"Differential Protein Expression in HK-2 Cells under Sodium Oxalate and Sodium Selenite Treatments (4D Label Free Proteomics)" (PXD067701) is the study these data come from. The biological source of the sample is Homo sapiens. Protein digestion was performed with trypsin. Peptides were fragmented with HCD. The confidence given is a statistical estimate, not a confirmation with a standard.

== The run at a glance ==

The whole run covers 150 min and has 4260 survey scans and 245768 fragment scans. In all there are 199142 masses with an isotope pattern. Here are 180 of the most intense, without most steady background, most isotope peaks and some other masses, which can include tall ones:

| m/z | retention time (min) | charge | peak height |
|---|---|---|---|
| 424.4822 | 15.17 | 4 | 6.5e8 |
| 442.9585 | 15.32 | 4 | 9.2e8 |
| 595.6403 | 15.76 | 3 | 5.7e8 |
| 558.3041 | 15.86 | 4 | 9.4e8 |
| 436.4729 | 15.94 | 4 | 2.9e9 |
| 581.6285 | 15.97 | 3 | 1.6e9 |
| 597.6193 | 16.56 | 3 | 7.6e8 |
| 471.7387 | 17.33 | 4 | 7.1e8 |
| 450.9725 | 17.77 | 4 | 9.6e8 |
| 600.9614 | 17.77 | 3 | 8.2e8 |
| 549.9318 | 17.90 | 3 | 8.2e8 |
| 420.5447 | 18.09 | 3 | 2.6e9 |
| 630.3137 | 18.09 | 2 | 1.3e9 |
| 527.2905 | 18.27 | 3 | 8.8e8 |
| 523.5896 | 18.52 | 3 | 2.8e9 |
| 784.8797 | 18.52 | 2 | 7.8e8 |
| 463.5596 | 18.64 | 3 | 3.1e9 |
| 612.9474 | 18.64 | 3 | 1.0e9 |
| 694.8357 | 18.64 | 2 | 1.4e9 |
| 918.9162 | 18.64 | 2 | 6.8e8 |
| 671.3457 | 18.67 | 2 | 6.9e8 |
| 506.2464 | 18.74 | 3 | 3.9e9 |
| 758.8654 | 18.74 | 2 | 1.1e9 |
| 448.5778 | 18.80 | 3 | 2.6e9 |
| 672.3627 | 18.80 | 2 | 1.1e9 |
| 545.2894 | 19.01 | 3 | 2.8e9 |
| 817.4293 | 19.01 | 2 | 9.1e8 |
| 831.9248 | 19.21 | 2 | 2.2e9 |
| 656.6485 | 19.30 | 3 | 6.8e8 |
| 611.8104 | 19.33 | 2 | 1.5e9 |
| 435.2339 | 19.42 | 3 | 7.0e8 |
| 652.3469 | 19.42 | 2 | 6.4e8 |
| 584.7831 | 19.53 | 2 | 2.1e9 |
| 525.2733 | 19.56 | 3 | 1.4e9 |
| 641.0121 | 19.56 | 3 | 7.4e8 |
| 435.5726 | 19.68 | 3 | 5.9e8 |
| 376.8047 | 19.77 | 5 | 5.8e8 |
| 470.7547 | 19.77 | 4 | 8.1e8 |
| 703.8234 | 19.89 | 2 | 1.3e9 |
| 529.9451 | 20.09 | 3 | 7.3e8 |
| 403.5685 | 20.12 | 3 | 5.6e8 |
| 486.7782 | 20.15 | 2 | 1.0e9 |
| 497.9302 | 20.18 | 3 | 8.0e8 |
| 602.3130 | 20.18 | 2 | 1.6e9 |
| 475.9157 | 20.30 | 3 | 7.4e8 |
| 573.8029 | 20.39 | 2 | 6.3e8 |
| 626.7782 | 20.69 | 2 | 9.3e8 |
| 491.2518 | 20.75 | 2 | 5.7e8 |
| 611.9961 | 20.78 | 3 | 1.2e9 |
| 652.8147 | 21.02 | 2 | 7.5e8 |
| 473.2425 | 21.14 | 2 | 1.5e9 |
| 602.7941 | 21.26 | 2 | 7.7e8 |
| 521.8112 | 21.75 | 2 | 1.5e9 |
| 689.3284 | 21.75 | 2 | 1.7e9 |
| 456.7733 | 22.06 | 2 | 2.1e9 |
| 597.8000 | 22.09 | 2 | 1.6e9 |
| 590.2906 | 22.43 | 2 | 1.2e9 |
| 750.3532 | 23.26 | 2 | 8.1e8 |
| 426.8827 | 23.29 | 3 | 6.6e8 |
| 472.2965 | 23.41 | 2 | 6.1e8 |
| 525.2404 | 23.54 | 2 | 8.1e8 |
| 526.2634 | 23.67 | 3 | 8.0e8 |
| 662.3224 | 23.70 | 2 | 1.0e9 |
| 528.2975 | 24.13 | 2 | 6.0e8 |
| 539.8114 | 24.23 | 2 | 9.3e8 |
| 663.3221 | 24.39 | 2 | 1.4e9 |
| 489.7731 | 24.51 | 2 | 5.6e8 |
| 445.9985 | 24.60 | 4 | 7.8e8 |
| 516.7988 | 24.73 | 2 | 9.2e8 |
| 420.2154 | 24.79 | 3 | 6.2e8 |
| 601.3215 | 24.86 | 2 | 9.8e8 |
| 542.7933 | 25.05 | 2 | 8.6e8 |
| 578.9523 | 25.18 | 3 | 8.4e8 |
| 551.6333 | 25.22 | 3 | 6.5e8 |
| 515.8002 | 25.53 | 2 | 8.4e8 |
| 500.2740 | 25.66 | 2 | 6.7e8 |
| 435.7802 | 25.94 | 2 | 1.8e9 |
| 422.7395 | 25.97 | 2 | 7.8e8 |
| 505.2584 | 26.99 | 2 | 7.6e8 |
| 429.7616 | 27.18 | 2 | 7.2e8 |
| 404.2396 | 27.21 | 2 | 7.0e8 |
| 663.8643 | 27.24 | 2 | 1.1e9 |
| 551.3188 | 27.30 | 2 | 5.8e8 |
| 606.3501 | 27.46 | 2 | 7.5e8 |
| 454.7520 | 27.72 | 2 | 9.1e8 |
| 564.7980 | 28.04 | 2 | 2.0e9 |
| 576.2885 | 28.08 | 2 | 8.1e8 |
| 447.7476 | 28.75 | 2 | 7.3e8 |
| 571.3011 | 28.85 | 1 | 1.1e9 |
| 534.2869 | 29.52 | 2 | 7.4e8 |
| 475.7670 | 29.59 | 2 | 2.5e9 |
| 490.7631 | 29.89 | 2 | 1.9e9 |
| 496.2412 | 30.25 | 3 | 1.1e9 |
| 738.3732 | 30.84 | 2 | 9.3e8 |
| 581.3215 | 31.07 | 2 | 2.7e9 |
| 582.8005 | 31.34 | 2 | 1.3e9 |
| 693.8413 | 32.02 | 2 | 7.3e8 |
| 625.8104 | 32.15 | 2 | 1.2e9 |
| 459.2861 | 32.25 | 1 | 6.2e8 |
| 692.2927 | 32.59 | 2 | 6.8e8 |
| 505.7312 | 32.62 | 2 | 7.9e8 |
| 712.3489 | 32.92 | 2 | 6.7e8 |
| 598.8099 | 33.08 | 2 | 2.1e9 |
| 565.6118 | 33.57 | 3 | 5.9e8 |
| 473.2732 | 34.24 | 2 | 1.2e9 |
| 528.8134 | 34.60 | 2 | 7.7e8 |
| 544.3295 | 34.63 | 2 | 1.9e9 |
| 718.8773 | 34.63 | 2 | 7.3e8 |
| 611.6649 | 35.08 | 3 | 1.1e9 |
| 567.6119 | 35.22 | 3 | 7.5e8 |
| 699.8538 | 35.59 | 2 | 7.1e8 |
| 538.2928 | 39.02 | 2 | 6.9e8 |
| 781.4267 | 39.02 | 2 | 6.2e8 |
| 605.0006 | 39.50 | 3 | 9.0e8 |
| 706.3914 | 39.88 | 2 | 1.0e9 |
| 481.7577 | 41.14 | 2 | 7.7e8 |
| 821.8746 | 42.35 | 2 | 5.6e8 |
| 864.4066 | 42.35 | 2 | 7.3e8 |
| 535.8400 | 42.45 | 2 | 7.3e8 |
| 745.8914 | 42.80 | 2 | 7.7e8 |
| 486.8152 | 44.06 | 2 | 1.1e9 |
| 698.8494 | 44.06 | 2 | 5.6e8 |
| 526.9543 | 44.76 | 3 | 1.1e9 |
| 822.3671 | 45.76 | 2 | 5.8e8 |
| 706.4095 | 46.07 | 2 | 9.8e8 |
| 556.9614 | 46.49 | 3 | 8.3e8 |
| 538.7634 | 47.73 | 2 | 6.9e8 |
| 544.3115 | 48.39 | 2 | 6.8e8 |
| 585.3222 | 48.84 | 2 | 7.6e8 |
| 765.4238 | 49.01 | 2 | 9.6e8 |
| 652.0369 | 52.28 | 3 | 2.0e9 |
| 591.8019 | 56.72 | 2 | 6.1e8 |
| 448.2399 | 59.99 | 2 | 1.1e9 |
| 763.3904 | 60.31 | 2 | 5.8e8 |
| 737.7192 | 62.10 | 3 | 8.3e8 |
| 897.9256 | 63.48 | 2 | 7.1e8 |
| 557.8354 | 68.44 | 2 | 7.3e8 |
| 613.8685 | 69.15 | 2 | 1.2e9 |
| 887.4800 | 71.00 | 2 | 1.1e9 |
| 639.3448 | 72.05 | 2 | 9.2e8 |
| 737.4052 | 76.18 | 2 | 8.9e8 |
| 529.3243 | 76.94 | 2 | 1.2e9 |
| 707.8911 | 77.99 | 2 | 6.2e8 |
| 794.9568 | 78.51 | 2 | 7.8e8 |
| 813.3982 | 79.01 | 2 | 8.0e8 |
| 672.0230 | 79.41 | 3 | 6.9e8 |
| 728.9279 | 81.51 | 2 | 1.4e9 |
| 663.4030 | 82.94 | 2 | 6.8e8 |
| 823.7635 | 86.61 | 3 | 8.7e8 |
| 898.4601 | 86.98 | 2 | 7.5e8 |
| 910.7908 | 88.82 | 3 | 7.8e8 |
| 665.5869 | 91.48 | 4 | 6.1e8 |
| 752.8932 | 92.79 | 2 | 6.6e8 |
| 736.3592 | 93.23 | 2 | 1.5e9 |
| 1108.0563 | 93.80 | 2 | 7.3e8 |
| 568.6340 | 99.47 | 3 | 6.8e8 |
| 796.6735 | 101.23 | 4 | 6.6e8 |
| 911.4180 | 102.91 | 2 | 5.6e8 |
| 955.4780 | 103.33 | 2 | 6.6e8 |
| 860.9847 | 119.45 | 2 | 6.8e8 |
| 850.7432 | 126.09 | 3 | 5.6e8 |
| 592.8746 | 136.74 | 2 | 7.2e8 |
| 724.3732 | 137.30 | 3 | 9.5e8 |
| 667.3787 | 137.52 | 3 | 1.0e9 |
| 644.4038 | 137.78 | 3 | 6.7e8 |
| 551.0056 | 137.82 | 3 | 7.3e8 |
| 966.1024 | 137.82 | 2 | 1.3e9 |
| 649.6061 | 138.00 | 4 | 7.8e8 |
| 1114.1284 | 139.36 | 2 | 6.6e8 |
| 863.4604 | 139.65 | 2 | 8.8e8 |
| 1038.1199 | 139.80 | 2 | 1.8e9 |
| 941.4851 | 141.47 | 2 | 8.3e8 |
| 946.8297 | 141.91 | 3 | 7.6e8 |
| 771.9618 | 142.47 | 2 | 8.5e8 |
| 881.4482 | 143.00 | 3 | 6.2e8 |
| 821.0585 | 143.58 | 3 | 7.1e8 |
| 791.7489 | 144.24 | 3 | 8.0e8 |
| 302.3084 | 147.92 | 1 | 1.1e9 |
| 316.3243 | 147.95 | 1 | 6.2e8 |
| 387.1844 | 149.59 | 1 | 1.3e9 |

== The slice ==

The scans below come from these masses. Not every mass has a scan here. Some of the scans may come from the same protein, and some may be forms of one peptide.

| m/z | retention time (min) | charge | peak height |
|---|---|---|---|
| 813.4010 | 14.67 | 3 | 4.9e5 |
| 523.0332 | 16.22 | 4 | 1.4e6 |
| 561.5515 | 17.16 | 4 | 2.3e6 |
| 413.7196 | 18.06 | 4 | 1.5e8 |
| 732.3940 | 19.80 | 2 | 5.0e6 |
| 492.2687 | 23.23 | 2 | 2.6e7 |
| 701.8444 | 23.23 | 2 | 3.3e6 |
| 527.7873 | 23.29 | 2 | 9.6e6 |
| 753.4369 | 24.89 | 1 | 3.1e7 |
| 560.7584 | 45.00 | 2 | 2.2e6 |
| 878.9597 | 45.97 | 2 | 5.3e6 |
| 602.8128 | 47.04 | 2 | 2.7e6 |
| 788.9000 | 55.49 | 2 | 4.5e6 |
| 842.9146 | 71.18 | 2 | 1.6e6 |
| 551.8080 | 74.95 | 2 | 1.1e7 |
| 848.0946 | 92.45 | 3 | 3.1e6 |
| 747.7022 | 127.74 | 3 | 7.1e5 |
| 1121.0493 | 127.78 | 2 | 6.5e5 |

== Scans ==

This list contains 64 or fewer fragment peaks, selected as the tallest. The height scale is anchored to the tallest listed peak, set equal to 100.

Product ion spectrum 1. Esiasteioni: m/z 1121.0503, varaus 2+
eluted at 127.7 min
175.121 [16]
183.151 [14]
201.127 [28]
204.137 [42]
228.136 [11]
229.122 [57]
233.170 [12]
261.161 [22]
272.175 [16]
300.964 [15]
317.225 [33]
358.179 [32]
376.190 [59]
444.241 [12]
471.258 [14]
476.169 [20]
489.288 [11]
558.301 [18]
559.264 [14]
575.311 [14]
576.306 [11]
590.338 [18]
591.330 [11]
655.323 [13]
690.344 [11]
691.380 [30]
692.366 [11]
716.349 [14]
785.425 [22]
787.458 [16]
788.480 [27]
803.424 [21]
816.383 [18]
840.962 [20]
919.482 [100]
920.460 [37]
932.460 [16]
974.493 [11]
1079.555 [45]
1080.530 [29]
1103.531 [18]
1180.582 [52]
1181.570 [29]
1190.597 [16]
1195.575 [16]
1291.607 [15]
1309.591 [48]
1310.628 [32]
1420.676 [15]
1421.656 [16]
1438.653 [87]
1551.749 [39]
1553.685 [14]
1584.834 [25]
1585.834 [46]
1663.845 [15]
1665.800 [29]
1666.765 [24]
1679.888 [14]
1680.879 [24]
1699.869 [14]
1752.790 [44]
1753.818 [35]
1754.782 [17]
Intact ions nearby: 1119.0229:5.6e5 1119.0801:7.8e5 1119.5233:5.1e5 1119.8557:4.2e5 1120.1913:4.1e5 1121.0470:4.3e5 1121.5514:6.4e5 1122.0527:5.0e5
Peptide: EVFLSNLEETC(+57.02)PMTC(+57.02)ILGK (99%)
From: Protein polybromo-1 (PBRM1, Q86U86)
Peaks accounted for: 201.127: a2, 204.137: y2, 228.136: int. NL, 229.122: b2, 261.161: int. FL, 317.225: y3, 358.179: b3-18, 376.190: b3, 471.258: b4-18, 558.301: b5-18, 576.306: b5, 590.338: y5, 690.344: b6, 691.380: y6, 716.349: int. PMTC(+57.02)IL, 785.425: b7-18, 803.424: b7, 919.482: y8, 932.460: b8, 1180.582: y10, 1291.607: y11-18, 1309.591: y11, 1438.653: y12, 1551.749: y13, 1665.800: y14, 1752.790: y15

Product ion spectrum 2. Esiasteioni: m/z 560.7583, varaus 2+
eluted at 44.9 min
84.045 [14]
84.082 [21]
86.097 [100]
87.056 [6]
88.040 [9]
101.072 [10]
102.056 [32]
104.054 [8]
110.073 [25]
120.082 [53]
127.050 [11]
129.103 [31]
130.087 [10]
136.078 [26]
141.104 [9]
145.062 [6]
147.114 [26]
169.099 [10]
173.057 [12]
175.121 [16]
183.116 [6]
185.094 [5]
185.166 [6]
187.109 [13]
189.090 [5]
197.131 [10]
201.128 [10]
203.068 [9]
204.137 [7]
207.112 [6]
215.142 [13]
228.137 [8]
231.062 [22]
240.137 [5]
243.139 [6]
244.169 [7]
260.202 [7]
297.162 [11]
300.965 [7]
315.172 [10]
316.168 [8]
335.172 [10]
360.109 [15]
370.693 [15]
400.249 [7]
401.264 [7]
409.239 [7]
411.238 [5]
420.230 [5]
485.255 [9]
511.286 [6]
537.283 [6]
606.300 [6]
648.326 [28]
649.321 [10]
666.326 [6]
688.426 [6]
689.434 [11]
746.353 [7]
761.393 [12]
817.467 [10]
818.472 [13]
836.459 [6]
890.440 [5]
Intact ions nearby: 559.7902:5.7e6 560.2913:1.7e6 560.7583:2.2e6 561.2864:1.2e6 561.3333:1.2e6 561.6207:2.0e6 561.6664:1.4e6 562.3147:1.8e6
Peptide: DDEIYYFR (98%)
From: Protein polybromo-1 (PBRM1, Q86U86)
Peaks accounted for: 84.045: immonium E-18, 86.097: immonium L/I, 88.040: a1, 102.056: immonium E, 120.082: immonium F, 136.078: immonium Y, 175.121: y1, 203.068: a2, 231.062: b2, 360.109: b3, 485.255: y3, 648.326: y4, 761.393: y5, 890.440: y6

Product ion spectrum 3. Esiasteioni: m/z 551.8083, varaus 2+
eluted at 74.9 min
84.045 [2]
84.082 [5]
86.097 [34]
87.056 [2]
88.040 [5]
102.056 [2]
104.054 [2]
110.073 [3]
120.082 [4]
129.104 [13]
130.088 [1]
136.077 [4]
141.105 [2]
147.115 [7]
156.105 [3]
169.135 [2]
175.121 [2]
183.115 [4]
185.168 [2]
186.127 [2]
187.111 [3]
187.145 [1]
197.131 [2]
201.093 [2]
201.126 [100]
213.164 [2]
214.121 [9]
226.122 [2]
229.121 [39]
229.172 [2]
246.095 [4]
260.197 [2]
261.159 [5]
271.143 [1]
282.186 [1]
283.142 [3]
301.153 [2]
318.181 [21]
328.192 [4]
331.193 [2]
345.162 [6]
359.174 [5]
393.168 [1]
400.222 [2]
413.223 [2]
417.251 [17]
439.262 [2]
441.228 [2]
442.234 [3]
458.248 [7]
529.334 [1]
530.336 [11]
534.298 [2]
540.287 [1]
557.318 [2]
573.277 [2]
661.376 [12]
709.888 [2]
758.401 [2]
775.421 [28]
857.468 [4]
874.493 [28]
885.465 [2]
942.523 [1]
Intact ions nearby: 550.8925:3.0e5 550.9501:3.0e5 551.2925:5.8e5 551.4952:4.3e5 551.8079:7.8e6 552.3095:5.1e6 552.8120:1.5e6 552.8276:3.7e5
Peptide: DIVNMLVGNK (99%)
From: Ras-related protein Rab-18 (RAB18, Q9NP72)
Peaks accounted for: 84.082: immonium K-17, 86.097: immonium L/I, 87.056: immonium N, 88.040: a1, 104.054: immonium M, 129.104: y1-18, 130.088: y1-17, 147.115: y1, 185.168: int. IV-28, 186.127: int. VN-28, 201.126: a2, 213.164: int. IV, 214.121: int. VN, 229.121: b2, 246.095: int. NM, 261.159: y2, 271.143: int. VGN, 301.153: y3-17, 318.181: y3, 328.192: b3, 331.193: y6^2+, 345.162: int. VNM, 400.222: y4-17, 417.251: y4, 442.234: b4, 458.248: int. IVNM, 530.336: y5, 573.277: b5, 661.376: y6, 758.401: y7-17, 775.421: y7, 857.468: y8-17, 874.493: y8

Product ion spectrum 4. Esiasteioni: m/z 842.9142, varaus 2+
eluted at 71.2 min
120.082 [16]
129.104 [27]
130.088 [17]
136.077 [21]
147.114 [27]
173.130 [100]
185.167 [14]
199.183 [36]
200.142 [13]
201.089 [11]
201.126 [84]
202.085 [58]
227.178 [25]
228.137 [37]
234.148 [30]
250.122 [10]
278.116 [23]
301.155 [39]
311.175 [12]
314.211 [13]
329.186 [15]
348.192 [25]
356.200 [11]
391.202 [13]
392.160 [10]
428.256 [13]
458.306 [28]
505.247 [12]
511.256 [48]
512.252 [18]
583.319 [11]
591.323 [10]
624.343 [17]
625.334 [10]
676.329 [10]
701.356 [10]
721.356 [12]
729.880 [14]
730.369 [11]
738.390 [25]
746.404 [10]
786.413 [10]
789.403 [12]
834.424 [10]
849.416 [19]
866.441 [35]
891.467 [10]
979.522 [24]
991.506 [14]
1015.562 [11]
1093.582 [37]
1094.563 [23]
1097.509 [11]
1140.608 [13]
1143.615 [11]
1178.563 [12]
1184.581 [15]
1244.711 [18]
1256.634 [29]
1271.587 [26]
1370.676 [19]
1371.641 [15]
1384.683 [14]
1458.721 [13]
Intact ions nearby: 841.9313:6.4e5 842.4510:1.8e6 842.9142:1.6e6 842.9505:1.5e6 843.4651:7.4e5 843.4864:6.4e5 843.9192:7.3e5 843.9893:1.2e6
Peptide: SNVLSSWC(+57.02)QYEALK (65%); else anything else (35%)
From: Adenosine 3'-phospho 5'-phosphosulfate transporter 1 (SLC35B2, Q8TB61), if the peptide is right
Peaks accounted for: 129.104: y1-18, 130.088: y1-17, 136.077: immonium Y, 147.114: y1, 202.085: b2, 301.155: b3, 314.211: y3-17, 1097.509: y8, 1271.587: y10, 1384.683: y11

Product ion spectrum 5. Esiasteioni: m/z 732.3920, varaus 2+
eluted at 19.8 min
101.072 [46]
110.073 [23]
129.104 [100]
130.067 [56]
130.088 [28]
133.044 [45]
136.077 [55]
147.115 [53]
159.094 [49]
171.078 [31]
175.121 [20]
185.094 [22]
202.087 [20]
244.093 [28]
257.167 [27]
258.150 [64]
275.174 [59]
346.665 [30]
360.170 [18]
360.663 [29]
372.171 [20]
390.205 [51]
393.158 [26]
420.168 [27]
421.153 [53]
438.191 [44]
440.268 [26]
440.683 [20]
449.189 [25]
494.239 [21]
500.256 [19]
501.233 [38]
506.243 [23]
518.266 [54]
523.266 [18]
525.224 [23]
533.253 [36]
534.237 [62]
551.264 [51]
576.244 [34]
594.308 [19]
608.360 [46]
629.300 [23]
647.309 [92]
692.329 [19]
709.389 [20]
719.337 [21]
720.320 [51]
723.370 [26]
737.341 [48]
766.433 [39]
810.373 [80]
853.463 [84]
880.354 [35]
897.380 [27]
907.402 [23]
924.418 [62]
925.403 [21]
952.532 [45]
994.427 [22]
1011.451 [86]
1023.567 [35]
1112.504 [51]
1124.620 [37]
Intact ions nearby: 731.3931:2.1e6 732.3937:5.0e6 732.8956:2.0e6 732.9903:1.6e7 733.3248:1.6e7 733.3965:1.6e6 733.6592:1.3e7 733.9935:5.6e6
Peptide: GNPATAVSGTPAPPAR (99%)
From: Y-box-binding protein 2 (YBX2, Q9Y2T7)
Peaks accounted for: 175.121: y1, 440.268: y4, 494.239: b6-18, 608.360: y6, 766.433: y8, 853.463: y9, 952.532: y10, 1023.567: y11, 1124.620: y12

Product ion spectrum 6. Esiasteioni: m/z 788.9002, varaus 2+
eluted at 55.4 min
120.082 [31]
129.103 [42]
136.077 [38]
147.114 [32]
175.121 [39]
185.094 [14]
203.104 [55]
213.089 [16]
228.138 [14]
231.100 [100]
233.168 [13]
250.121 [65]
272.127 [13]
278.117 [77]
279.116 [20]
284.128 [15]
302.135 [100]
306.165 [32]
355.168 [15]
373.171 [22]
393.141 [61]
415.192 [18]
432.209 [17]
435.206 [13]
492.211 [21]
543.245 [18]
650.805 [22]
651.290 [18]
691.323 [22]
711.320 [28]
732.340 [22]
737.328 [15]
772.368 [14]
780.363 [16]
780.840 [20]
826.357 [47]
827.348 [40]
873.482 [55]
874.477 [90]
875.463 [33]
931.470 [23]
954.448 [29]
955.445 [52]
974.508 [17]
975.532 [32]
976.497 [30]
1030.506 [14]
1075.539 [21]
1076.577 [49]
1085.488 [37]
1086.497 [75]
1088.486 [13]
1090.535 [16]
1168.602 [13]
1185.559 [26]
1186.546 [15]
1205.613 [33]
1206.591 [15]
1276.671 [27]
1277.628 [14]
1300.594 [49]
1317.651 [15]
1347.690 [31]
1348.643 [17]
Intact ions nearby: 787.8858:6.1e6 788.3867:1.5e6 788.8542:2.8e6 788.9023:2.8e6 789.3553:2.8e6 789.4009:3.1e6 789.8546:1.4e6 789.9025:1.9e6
Peptide: TEAAETTPMWQALK (90%)
From: Adenosine 3'-phospho 5'-phosphosulfate transporter 1 (SLC35B2, Q8TB61)
Peaks accounted for: 129.103: y1-18, 147.114: y1, 203.104: a2, 213.089: b2-18, 231.100: b2, 272.127: int. EAA, 284.128: b3-18, 302.135: b3, 355.168: b4-18, 373.171: b4, 543.245: int. PMWQ, 780.363: parent-17^2+, 873.482: y7, 974.508: y8

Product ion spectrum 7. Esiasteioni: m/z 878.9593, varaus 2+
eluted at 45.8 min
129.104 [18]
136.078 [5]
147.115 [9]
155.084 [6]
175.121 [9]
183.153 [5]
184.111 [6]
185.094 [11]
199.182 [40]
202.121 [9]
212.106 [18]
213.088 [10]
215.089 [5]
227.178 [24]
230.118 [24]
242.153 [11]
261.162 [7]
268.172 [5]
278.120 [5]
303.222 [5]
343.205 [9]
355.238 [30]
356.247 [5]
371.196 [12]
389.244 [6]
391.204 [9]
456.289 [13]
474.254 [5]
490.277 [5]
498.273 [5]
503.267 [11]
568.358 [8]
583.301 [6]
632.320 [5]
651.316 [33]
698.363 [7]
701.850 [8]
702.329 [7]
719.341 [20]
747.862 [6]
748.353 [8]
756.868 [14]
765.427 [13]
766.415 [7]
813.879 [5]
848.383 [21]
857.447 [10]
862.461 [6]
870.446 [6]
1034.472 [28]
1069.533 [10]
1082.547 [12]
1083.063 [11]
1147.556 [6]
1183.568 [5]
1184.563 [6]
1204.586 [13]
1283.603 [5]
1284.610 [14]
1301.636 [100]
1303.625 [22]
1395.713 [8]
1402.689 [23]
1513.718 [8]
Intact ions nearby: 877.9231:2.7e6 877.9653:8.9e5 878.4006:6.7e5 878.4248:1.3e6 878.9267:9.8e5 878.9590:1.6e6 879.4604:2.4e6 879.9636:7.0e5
Peptide: IIQTPGLWESENQNK (99%)
From: Ras-related protein Rab-18 (RAB18, Q9NP72)
Peaks accounted for: 129.104: y1-18, 147.115: y1, 155.084: int. PG, 199.182: a2, 202.121: int. QT-28, 212.106: int. QT-18, 227.178: b2, 230.118: int. QT, 242.153: int. IQ, 261.162: y2, 355.238: b3, 456.289: b4, 503.267: y4, 651.316: y11^2+, 701.850: y12^2+, 719.341: y6, 756.868: y13-18^2+, 848.383: y7, 870.446: parent-17^2+, 1034.472: y8, 1147.556: y9, 1204.586: y10, 1283.603: y11-18, 1284.610: y11-17, 1301.636: y11, 1402.689: y12, 1513.718: y13-17

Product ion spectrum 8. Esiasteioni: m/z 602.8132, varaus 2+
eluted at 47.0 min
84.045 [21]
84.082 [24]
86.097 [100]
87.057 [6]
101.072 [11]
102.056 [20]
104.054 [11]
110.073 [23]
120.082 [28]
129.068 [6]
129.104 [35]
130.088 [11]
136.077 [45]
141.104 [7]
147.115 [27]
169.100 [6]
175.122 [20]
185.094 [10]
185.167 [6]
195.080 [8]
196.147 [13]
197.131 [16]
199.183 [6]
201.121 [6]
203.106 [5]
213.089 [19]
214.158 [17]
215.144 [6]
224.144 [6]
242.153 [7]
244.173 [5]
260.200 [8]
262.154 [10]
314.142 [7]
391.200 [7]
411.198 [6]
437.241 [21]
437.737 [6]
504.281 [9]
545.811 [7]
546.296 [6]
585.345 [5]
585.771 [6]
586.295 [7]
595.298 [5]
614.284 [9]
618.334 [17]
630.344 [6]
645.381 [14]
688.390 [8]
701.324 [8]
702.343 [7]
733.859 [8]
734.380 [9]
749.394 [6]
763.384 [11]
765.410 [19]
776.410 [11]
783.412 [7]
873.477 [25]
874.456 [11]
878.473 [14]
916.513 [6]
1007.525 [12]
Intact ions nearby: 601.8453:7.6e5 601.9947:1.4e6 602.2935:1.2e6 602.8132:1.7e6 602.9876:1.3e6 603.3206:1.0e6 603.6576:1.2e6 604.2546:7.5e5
Peptide: ETTPMWQALK (99%)
From: Adenosine 3'-phospho 5'-phosphosulfate transporter 1 (SLC35B2, Q8TB61)
Peaks accounted for: 84.045: immonium E-18, 84.082: immonium K-17, 86.097: immonium L/I, 101.072: immonium Q, 102.056: a1, 104.054: immonium M, 129.104: y1-18, 130.088: y1-17, 147.115: y1, 203.106: a2, 213.089: b2-18, 260.200: y2, 314.142: b3-18, 437.241: y7^2+, 614.284: int. PMWQA, 645.381: y5, 873.477: y7

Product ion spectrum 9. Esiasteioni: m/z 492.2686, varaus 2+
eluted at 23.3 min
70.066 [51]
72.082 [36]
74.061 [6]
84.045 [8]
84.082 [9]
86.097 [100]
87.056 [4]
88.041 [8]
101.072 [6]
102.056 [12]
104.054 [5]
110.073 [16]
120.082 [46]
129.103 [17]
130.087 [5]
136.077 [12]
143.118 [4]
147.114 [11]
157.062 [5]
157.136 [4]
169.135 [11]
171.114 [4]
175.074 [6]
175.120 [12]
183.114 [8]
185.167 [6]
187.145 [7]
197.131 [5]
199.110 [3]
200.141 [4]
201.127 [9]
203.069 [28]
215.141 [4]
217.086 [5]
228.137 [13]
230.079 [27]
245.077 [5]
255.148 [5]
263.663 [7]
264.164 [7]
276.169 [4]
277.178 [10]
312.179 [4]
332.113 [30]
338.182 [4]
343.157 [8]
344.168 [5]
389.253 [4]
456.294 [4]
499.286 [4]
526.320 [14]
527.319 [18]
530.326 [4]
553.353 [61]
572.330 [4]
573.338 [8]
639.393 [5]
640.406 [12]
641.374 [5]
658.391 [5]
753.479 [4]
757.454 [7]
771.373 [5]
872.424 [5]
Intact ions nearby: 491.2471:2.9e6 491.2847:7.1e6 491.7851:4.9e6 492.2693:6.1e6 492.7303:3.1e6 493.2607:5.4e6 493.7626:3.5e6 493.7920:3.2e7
Peptide: SDEVPLAPR (95%)
From: Adenosine 3'-phospho 5'-phosphosulfate transporter 1 (SLC35B2, Q8TB61)
Peaks accounted for: 70.066: immonium P, 72.082: immonium V, 84.045: immonium E-18, 86.097: immonium L/I, 88.041: immonium D, 102.056: immonium E, 169.135: int. VP-28, 175.074: a2, 175.120: y1, 197.131: int. VP, 203.069: b2, 217.086: int. DE-28, 245.077: int. DE, 255.148: y2-17, 277.178: y5^2+, 332.113: b3, 456.294: y4, 553.353: y5

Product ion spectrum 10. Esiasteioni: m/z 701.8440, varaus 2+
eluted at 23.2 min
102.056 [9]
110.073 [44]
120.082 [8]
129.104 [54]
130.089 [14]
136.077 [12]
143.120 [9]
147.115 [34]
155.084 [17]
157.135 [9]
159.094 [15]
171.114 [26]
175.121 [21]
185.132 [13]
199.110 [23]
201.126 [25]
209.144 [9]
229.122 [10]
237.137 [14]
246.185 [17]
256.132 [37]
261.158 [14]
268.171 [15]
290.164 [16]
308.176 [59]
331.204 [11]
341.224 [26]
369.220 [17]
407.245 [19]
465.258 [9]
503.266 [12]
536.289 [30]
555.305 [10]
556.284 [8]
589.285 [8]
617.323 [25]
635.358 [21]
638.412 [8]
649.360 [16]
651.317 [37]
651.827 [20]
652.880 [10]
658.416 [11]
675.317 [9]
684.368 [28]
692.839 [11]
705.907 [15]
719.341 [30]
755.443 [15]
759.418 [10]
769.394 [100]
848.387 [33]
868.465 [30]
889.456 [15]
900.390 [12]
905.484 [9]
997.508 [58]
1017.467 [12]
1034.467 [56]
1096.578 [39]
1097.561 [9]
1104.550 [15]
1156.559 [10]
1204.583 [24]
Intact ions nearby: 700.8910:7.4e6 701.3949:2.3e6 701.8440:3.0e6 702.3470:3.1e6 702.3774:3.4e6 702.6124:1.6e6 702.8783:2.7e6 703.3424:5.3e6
Compared with scan 7, this peptide measures about 354.23 Da lighter. Recurring here: scan 7's y1, y2, y4, y6, y7, y8, y10 and y11^2+.
Peptide: TPGLWESENQNK (99%)
From: Ras-related protein Rab-18 (RAB18, Q9NP72)
Peaks accounted for: 102.056: immonium E, 129.104: y1-18, 130.089: y1-17, 147.115: y1, 159.094: immonium W, 171.114: a2, 199.110: b2, 256.132: b3, 261.158: y2, 268.171: int. PGL, 341.224: a4, 369.220: b4, 503.266: y4, 555.305: b5, 651.317: y11^2+, 692.839: parent-18^2+, 719.341: y6, 848.387: y7, 1034.467: y8, 1204.583: y10

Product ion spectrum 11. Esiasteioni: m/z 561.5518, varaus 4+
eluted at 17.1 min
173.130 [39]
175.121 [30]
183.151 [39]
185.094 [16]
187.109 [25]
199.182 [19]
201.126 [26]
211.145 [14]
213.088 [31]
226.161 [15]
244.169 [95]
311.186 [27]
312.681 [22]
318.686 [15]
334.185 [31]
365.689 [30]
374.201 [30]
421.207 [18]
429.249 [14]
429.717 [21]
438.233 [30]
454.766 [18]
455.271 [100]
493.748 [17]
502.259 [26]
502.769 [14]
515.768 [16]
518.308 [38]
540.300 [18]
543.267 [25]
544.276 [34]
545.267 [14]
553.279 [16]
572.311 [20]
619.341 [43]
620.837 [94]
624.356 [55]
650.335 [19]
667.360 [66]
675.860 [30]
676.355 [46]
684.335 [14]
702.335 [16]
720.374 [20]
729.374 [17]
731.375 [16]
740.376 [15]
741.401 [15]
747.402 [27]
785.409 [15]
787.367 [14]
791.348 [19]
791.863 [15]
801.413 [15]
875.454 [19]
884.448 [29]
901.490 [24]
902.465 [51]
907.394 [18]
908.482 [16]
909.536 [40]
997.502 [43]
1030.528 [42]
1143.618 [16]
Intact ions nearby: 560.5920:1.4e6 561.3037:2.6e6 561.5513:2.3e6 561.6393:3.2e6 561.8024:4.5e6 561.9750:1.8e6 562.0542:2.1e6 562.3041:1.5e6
Peptide: GPRPPNQQQPIEGTDRVEPK (99%)
From: Y-box-binding protein 2 (YBX2, Q9Y2T7)
Peaks accounted for: 183.151: int. PI-28, 187.109: y3^2+, 211.145: int. PI, 244.169: y2, 311.186: b3, 365.689: b7-17^2+, 374.201: b7^2+, 429.717: b8-17^2+, 438.233: b8^2+, 493.748: b9-17^2+, 502.259: b9^2+, 515.768: y9^2+, 572.311: y10^2+, 619.341: b6, 620.837: y11^2+, 675.860: y12-18^2+, 676.355: y12-17^2+, 729.374: y19^3+, 740.376: y13-17^2+, 747.402: b7, 875.454: b8, 884.448: y8-17, 901.490: y8, 1030.528: y9, 1143.618: y10

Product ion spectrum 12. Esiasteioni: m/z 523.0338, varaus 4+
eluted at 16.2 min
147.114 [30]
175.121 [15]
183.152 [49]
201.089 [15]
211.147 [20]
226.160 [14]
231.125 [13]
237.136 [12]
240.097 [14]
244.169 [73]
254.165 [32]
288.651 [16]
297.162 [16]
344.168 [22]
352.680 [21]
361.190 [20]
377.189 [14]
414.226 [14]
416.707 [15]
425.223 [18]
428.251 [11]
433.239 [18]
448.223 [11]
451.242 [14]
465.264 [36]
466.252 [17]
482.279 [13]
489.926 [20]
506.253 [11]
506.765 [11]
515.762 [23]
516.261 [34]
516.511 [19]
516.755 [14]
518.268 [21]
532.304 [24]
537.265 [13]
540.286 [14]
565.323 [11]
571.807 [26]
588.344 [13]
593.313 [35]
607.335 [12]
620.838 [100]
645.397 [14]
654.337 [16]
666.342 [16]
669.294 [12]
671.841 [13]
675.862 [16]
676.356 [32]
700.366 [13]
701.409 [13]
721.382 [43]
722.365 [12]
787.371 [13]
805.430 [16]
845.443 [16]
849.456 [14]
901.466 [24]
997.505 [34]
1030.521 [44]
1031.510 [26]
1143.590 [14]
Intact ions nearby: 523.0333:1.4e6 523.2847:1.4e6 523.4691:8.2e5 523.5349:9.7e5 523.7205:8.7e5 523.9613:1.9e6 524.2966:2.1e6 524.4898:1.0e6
Relative to scan 11, this peptide measures about 154.07 Da lighter. Shared peaks include that scan's y2, y9, y9^2+ and y11^2+. Moved by the same mass, divided by the ion's charge: scan 11's b6 to 465.264 (b4 here), b7^2+ to 297.162 (b5^2+ here), b8 to 721.382 (b6 here), b8^2+ to 361.190 (b6^2+ here), b9^2+ to 425.223 (b7^2+ here).
Peptide: RPPNQQQPIEGTDRVEPK (99%)
From: Y-box-binding protein 2 (YBX2, Q9Y2T7)
Peaks accounted for: 147.114: y1, 183.152: int. PI-28, 211.147: int. PI, 237.136: b2-17, 244.169: y2, 254.165: b2, 288.651: b5-17^2+, 297.162: b5^2+, 352.680: b6-17^2+, 361.190: b6^2+, 414.226: y11^3+, 416.707: b7-17^2+, 425.223: b7^2+, 448.223: b4-17, 451.242: y8^2+, 465.264: b4, 506.765: y9-18^2+, 515.762: y9^2+, 565.323: a5, 593.313: b5, 620.838: y11^2+, 675.862: y12-18^2+, 676.356: y12-17^2+, 721.382: b6, 722.365: b13-18^2+, 901.466: y8, 1030.521: y9, 1143.590: y10

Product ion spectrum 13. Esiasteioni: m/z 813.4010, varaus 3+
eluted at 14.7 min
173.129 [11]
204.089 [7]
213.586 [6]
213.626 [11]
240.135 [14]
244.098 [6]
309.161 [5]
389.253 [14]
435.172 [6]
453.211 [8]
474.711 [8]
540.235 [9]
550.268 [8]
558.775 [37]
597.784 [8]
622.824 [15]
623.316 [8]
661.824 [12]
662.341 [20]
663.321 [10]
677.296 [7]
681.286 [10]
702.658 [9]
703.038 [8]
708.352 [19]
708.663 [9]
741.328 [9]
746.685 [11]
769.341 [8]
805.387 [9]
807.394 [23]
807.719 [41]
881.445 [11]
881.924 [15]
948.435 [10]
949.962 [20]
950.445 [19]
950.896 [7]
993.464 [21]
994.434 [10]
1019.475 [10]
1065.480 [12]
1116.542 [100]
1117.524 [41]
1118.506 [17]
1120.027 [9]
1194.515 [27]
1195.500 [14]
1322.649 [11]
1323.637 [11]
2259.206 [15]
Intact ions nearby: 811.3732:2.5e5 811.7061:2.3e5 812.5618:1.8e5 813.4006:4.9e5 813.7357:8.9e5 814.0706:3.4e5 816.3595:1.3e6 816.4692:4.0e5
Peptide: TVDHSHSTTVEKPNNETGDITR (90%)
From: Zinc finger FYVE domain-containing protein 16 (ZFYVE16, Q7Z3T8)
Peaks accounted for: 173.129: a2, 389.253: y3, 453.211: b4, 474.711: b9-18^2+, 540.235: b5, 558.775: y10^2+, 597.784: b11^2+, 622.824: y11^2+, 661.824: b12^2+, 662.341: y6, 677.296: b6, 746.685: y20^3+, 807.394: parent-18^3+, 807.719: parent-17^3+, 881.445: y16^2+, 948.435: b9-18, 949.962: y17^2+, 993.464: y18^2+, 1019.475: y9, 1065.480: b10, 1116.542: y10, 1194.515: b11, 1322.649: b12

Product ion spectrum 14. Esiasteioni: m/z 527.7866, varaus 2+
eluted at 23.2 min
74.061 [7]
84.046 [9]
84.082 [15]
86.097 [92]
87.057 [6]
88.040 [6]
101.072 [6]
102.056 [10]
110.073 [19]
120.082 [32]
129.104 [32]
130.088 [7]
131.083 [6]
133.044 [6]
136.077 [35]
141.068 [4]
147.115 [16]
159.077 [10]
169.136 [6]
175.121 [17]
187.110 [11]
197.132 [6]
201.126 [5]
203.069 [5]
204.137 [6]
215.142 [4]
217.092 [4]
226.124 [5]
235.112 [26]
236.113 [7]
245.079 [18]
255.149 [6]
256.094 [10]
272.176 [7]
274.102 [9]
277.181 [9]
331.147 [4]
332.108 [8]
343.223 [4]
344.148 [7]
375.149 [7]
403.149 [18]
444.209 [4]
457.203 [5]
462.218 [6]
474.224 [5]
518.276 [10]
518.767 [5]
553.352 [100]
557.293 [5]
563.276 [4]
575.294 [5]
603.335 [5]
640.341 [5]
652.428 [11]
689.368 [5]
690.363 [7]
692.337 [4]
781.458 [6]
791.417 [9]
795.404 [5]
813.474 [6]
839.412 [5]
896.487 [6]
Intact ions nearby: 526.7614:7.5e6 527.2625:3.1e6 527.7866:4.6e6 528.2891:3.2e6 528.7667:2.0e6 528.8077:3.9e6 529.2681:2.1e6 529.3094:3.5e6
Against scan 9, this peptide measures about 71.04 Da heavier. Shared peaks include that scan's y1, y5 and y5^2+. Moved by the same mass: that scan's b2 to 274.102 (b3 here), b3 to 403.149 (b4 here).
Peptide: ASDEVPLAPR (98%)
From: Adenosine 3'-phospho 5'-phosphosulfate transporter 1 (SLC35B2, Q8TB61)
Peaks accounted for: 84.046: immonium E-18, 86.097: immonium L/I, 88.040: immonium D, 102.056: immonium E, 131.083: a2, 141.068: b2-18, 159.077: b2, 175.121: y1, 203.069: int. SD, 245.079: int. DE, 255.149: y2-17, 256.094: b3-18, 272.176: y2, 274.102: b3, 277.181: y5^2+, 332.108: int. SDE, 344.148: int. DEV, 403.149: b4, 518.767: parent-18^2+, 553.352: y5, 652.428: y6, 781.458: y7, 896.487: y8

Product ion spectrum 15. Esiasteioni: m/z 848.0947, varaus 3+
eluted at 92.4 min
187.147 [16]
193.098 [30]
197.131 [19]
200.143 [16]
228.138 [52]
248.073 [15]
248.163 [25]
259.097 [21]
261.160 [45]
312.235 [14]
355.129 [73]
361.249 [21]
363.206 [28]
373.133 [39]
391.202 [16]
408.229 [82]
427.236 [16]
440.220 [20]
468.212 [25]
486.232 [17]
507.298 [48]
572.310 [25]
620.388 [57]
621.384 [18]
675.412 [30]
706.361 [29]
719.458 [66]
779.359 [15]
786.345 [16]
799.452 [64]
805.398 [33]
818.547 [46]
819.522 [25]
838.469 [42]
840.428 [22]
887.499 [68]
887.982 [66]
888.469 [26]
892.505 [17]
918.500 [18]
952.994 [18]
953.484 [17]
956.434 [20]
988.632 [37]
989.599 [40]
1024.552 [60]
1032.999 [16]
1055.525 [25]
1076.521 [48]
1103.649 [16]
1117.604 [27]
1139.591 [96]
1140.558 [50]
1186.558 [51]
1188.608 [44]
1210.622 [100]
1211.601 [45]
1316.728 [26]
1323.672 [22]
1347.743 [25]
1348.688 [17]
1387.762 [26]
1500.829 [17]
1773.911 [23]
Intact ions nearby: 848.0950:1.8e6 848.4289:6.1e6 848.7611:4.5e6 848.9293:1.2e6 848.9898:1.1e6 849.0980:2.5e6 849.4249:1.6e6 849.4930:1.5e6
Peptide: AVGYSC(+57.02)MPSNKDEDGLVVLVFNK (99%)
From: Nucleoporin p54 (NUP54, Q7Z3B4)
Peaks accounted for: 200.143: a3, 228.138: b3, 261.160: y2, 363.206: a4, 391.202: b4, 408.229: y3, 427.236: int. PSNK, 507.298: y4, 620.388: y5, 719.458: y6, 887.499: y16^2+, 952.994: y17^2+, 988.632: y9, 1032.999: y18^2+, 1076.521: y19^2+, 1103.649: y10, 1186.558: y21^2+, 1347.743: y12, 1773.911: y16

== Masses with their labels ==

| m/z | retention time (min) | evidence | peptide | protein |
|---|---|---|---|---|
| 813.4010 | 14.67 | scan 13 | TVDHSHSTTVEKPNNETGDITR | ZFYVE16 |
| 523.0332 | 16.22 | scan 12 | RPPNQQQPIEGTDRVEPK | YBX2 |
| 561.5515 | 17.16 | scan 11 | GPRPPNQQQPIEGTDRVEPK | YBX2 |
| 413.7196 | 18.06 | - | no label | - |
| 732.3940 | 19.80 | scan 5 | GNPATAVSGTPAPPAR | YBX2 |
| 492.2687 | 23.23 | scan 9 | SDEVPLAPR | SLC35B2 |
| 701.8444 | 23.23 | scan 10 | TPGLWESENQNK | RAB18 |
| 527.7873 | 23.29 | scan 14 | ASDEVPLAPR | SLC35B2 |
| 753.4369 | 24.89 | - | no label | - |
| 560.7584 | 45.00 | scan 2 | DDEIYYFR | PBRM1 |
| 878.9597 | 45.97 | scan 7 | IIQTPGLWESENQNK | RAB18 |
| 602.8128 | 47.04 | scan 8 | ETTPMWQALK | SLC35B2 |
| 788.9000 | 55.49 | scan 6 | TEAAETTPMWQALK | SLC35B2 |
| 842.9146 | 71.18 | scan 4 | SNVLSSWC(+57.02)QYEALK (uncertain) | SLC35B2, if the peptide is right |
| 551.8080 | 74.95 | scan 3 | DIVNMLVGNK | RAB18 |
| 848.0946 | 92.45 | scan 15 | AVGYSC(+57.02)MPSNKDEDGLVVLVFNK | NUP54 |
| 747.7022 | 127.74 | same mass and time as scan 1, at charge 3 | EVFLSNLEETC(+57.02)PMTC(+57.02)ILGK | PBRM1 |
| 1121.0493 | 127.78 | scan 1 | EVFLSNLEETC(+57.02)PMTC(+57.02)ILGK | PBRM1 |

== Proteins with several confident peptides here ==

- Scans 1 and 2: 2 peptides of Protein polybromo-1 (PBRM1, Q86U86). These scans cover residues 1214-1232 and 1285-1292 of its 1689 residues.
- Scans 3, 7 and 10: 3 peptides of Ras-related protein Rab-18 (RAB18, Q9NP72). These scans cover residues 114-123 and 169-183 of its 206 residues.
- Scans 5, 11 and 12: 3 peptides of Y-box-binding protein 2 (YBX2, Q9Y2T7). These scans cover residues 67-82 and 237-256 of its 364 residues.
- Scans 6, 8, 9 and 14: 4 peptides of Adenosine 3'-phospho 5'-phosphosulfate transporter 1 (SLC35B2, Q8TB61). These scans cover residues 88-111 of its 432 residues. Scan 4 may belong here too.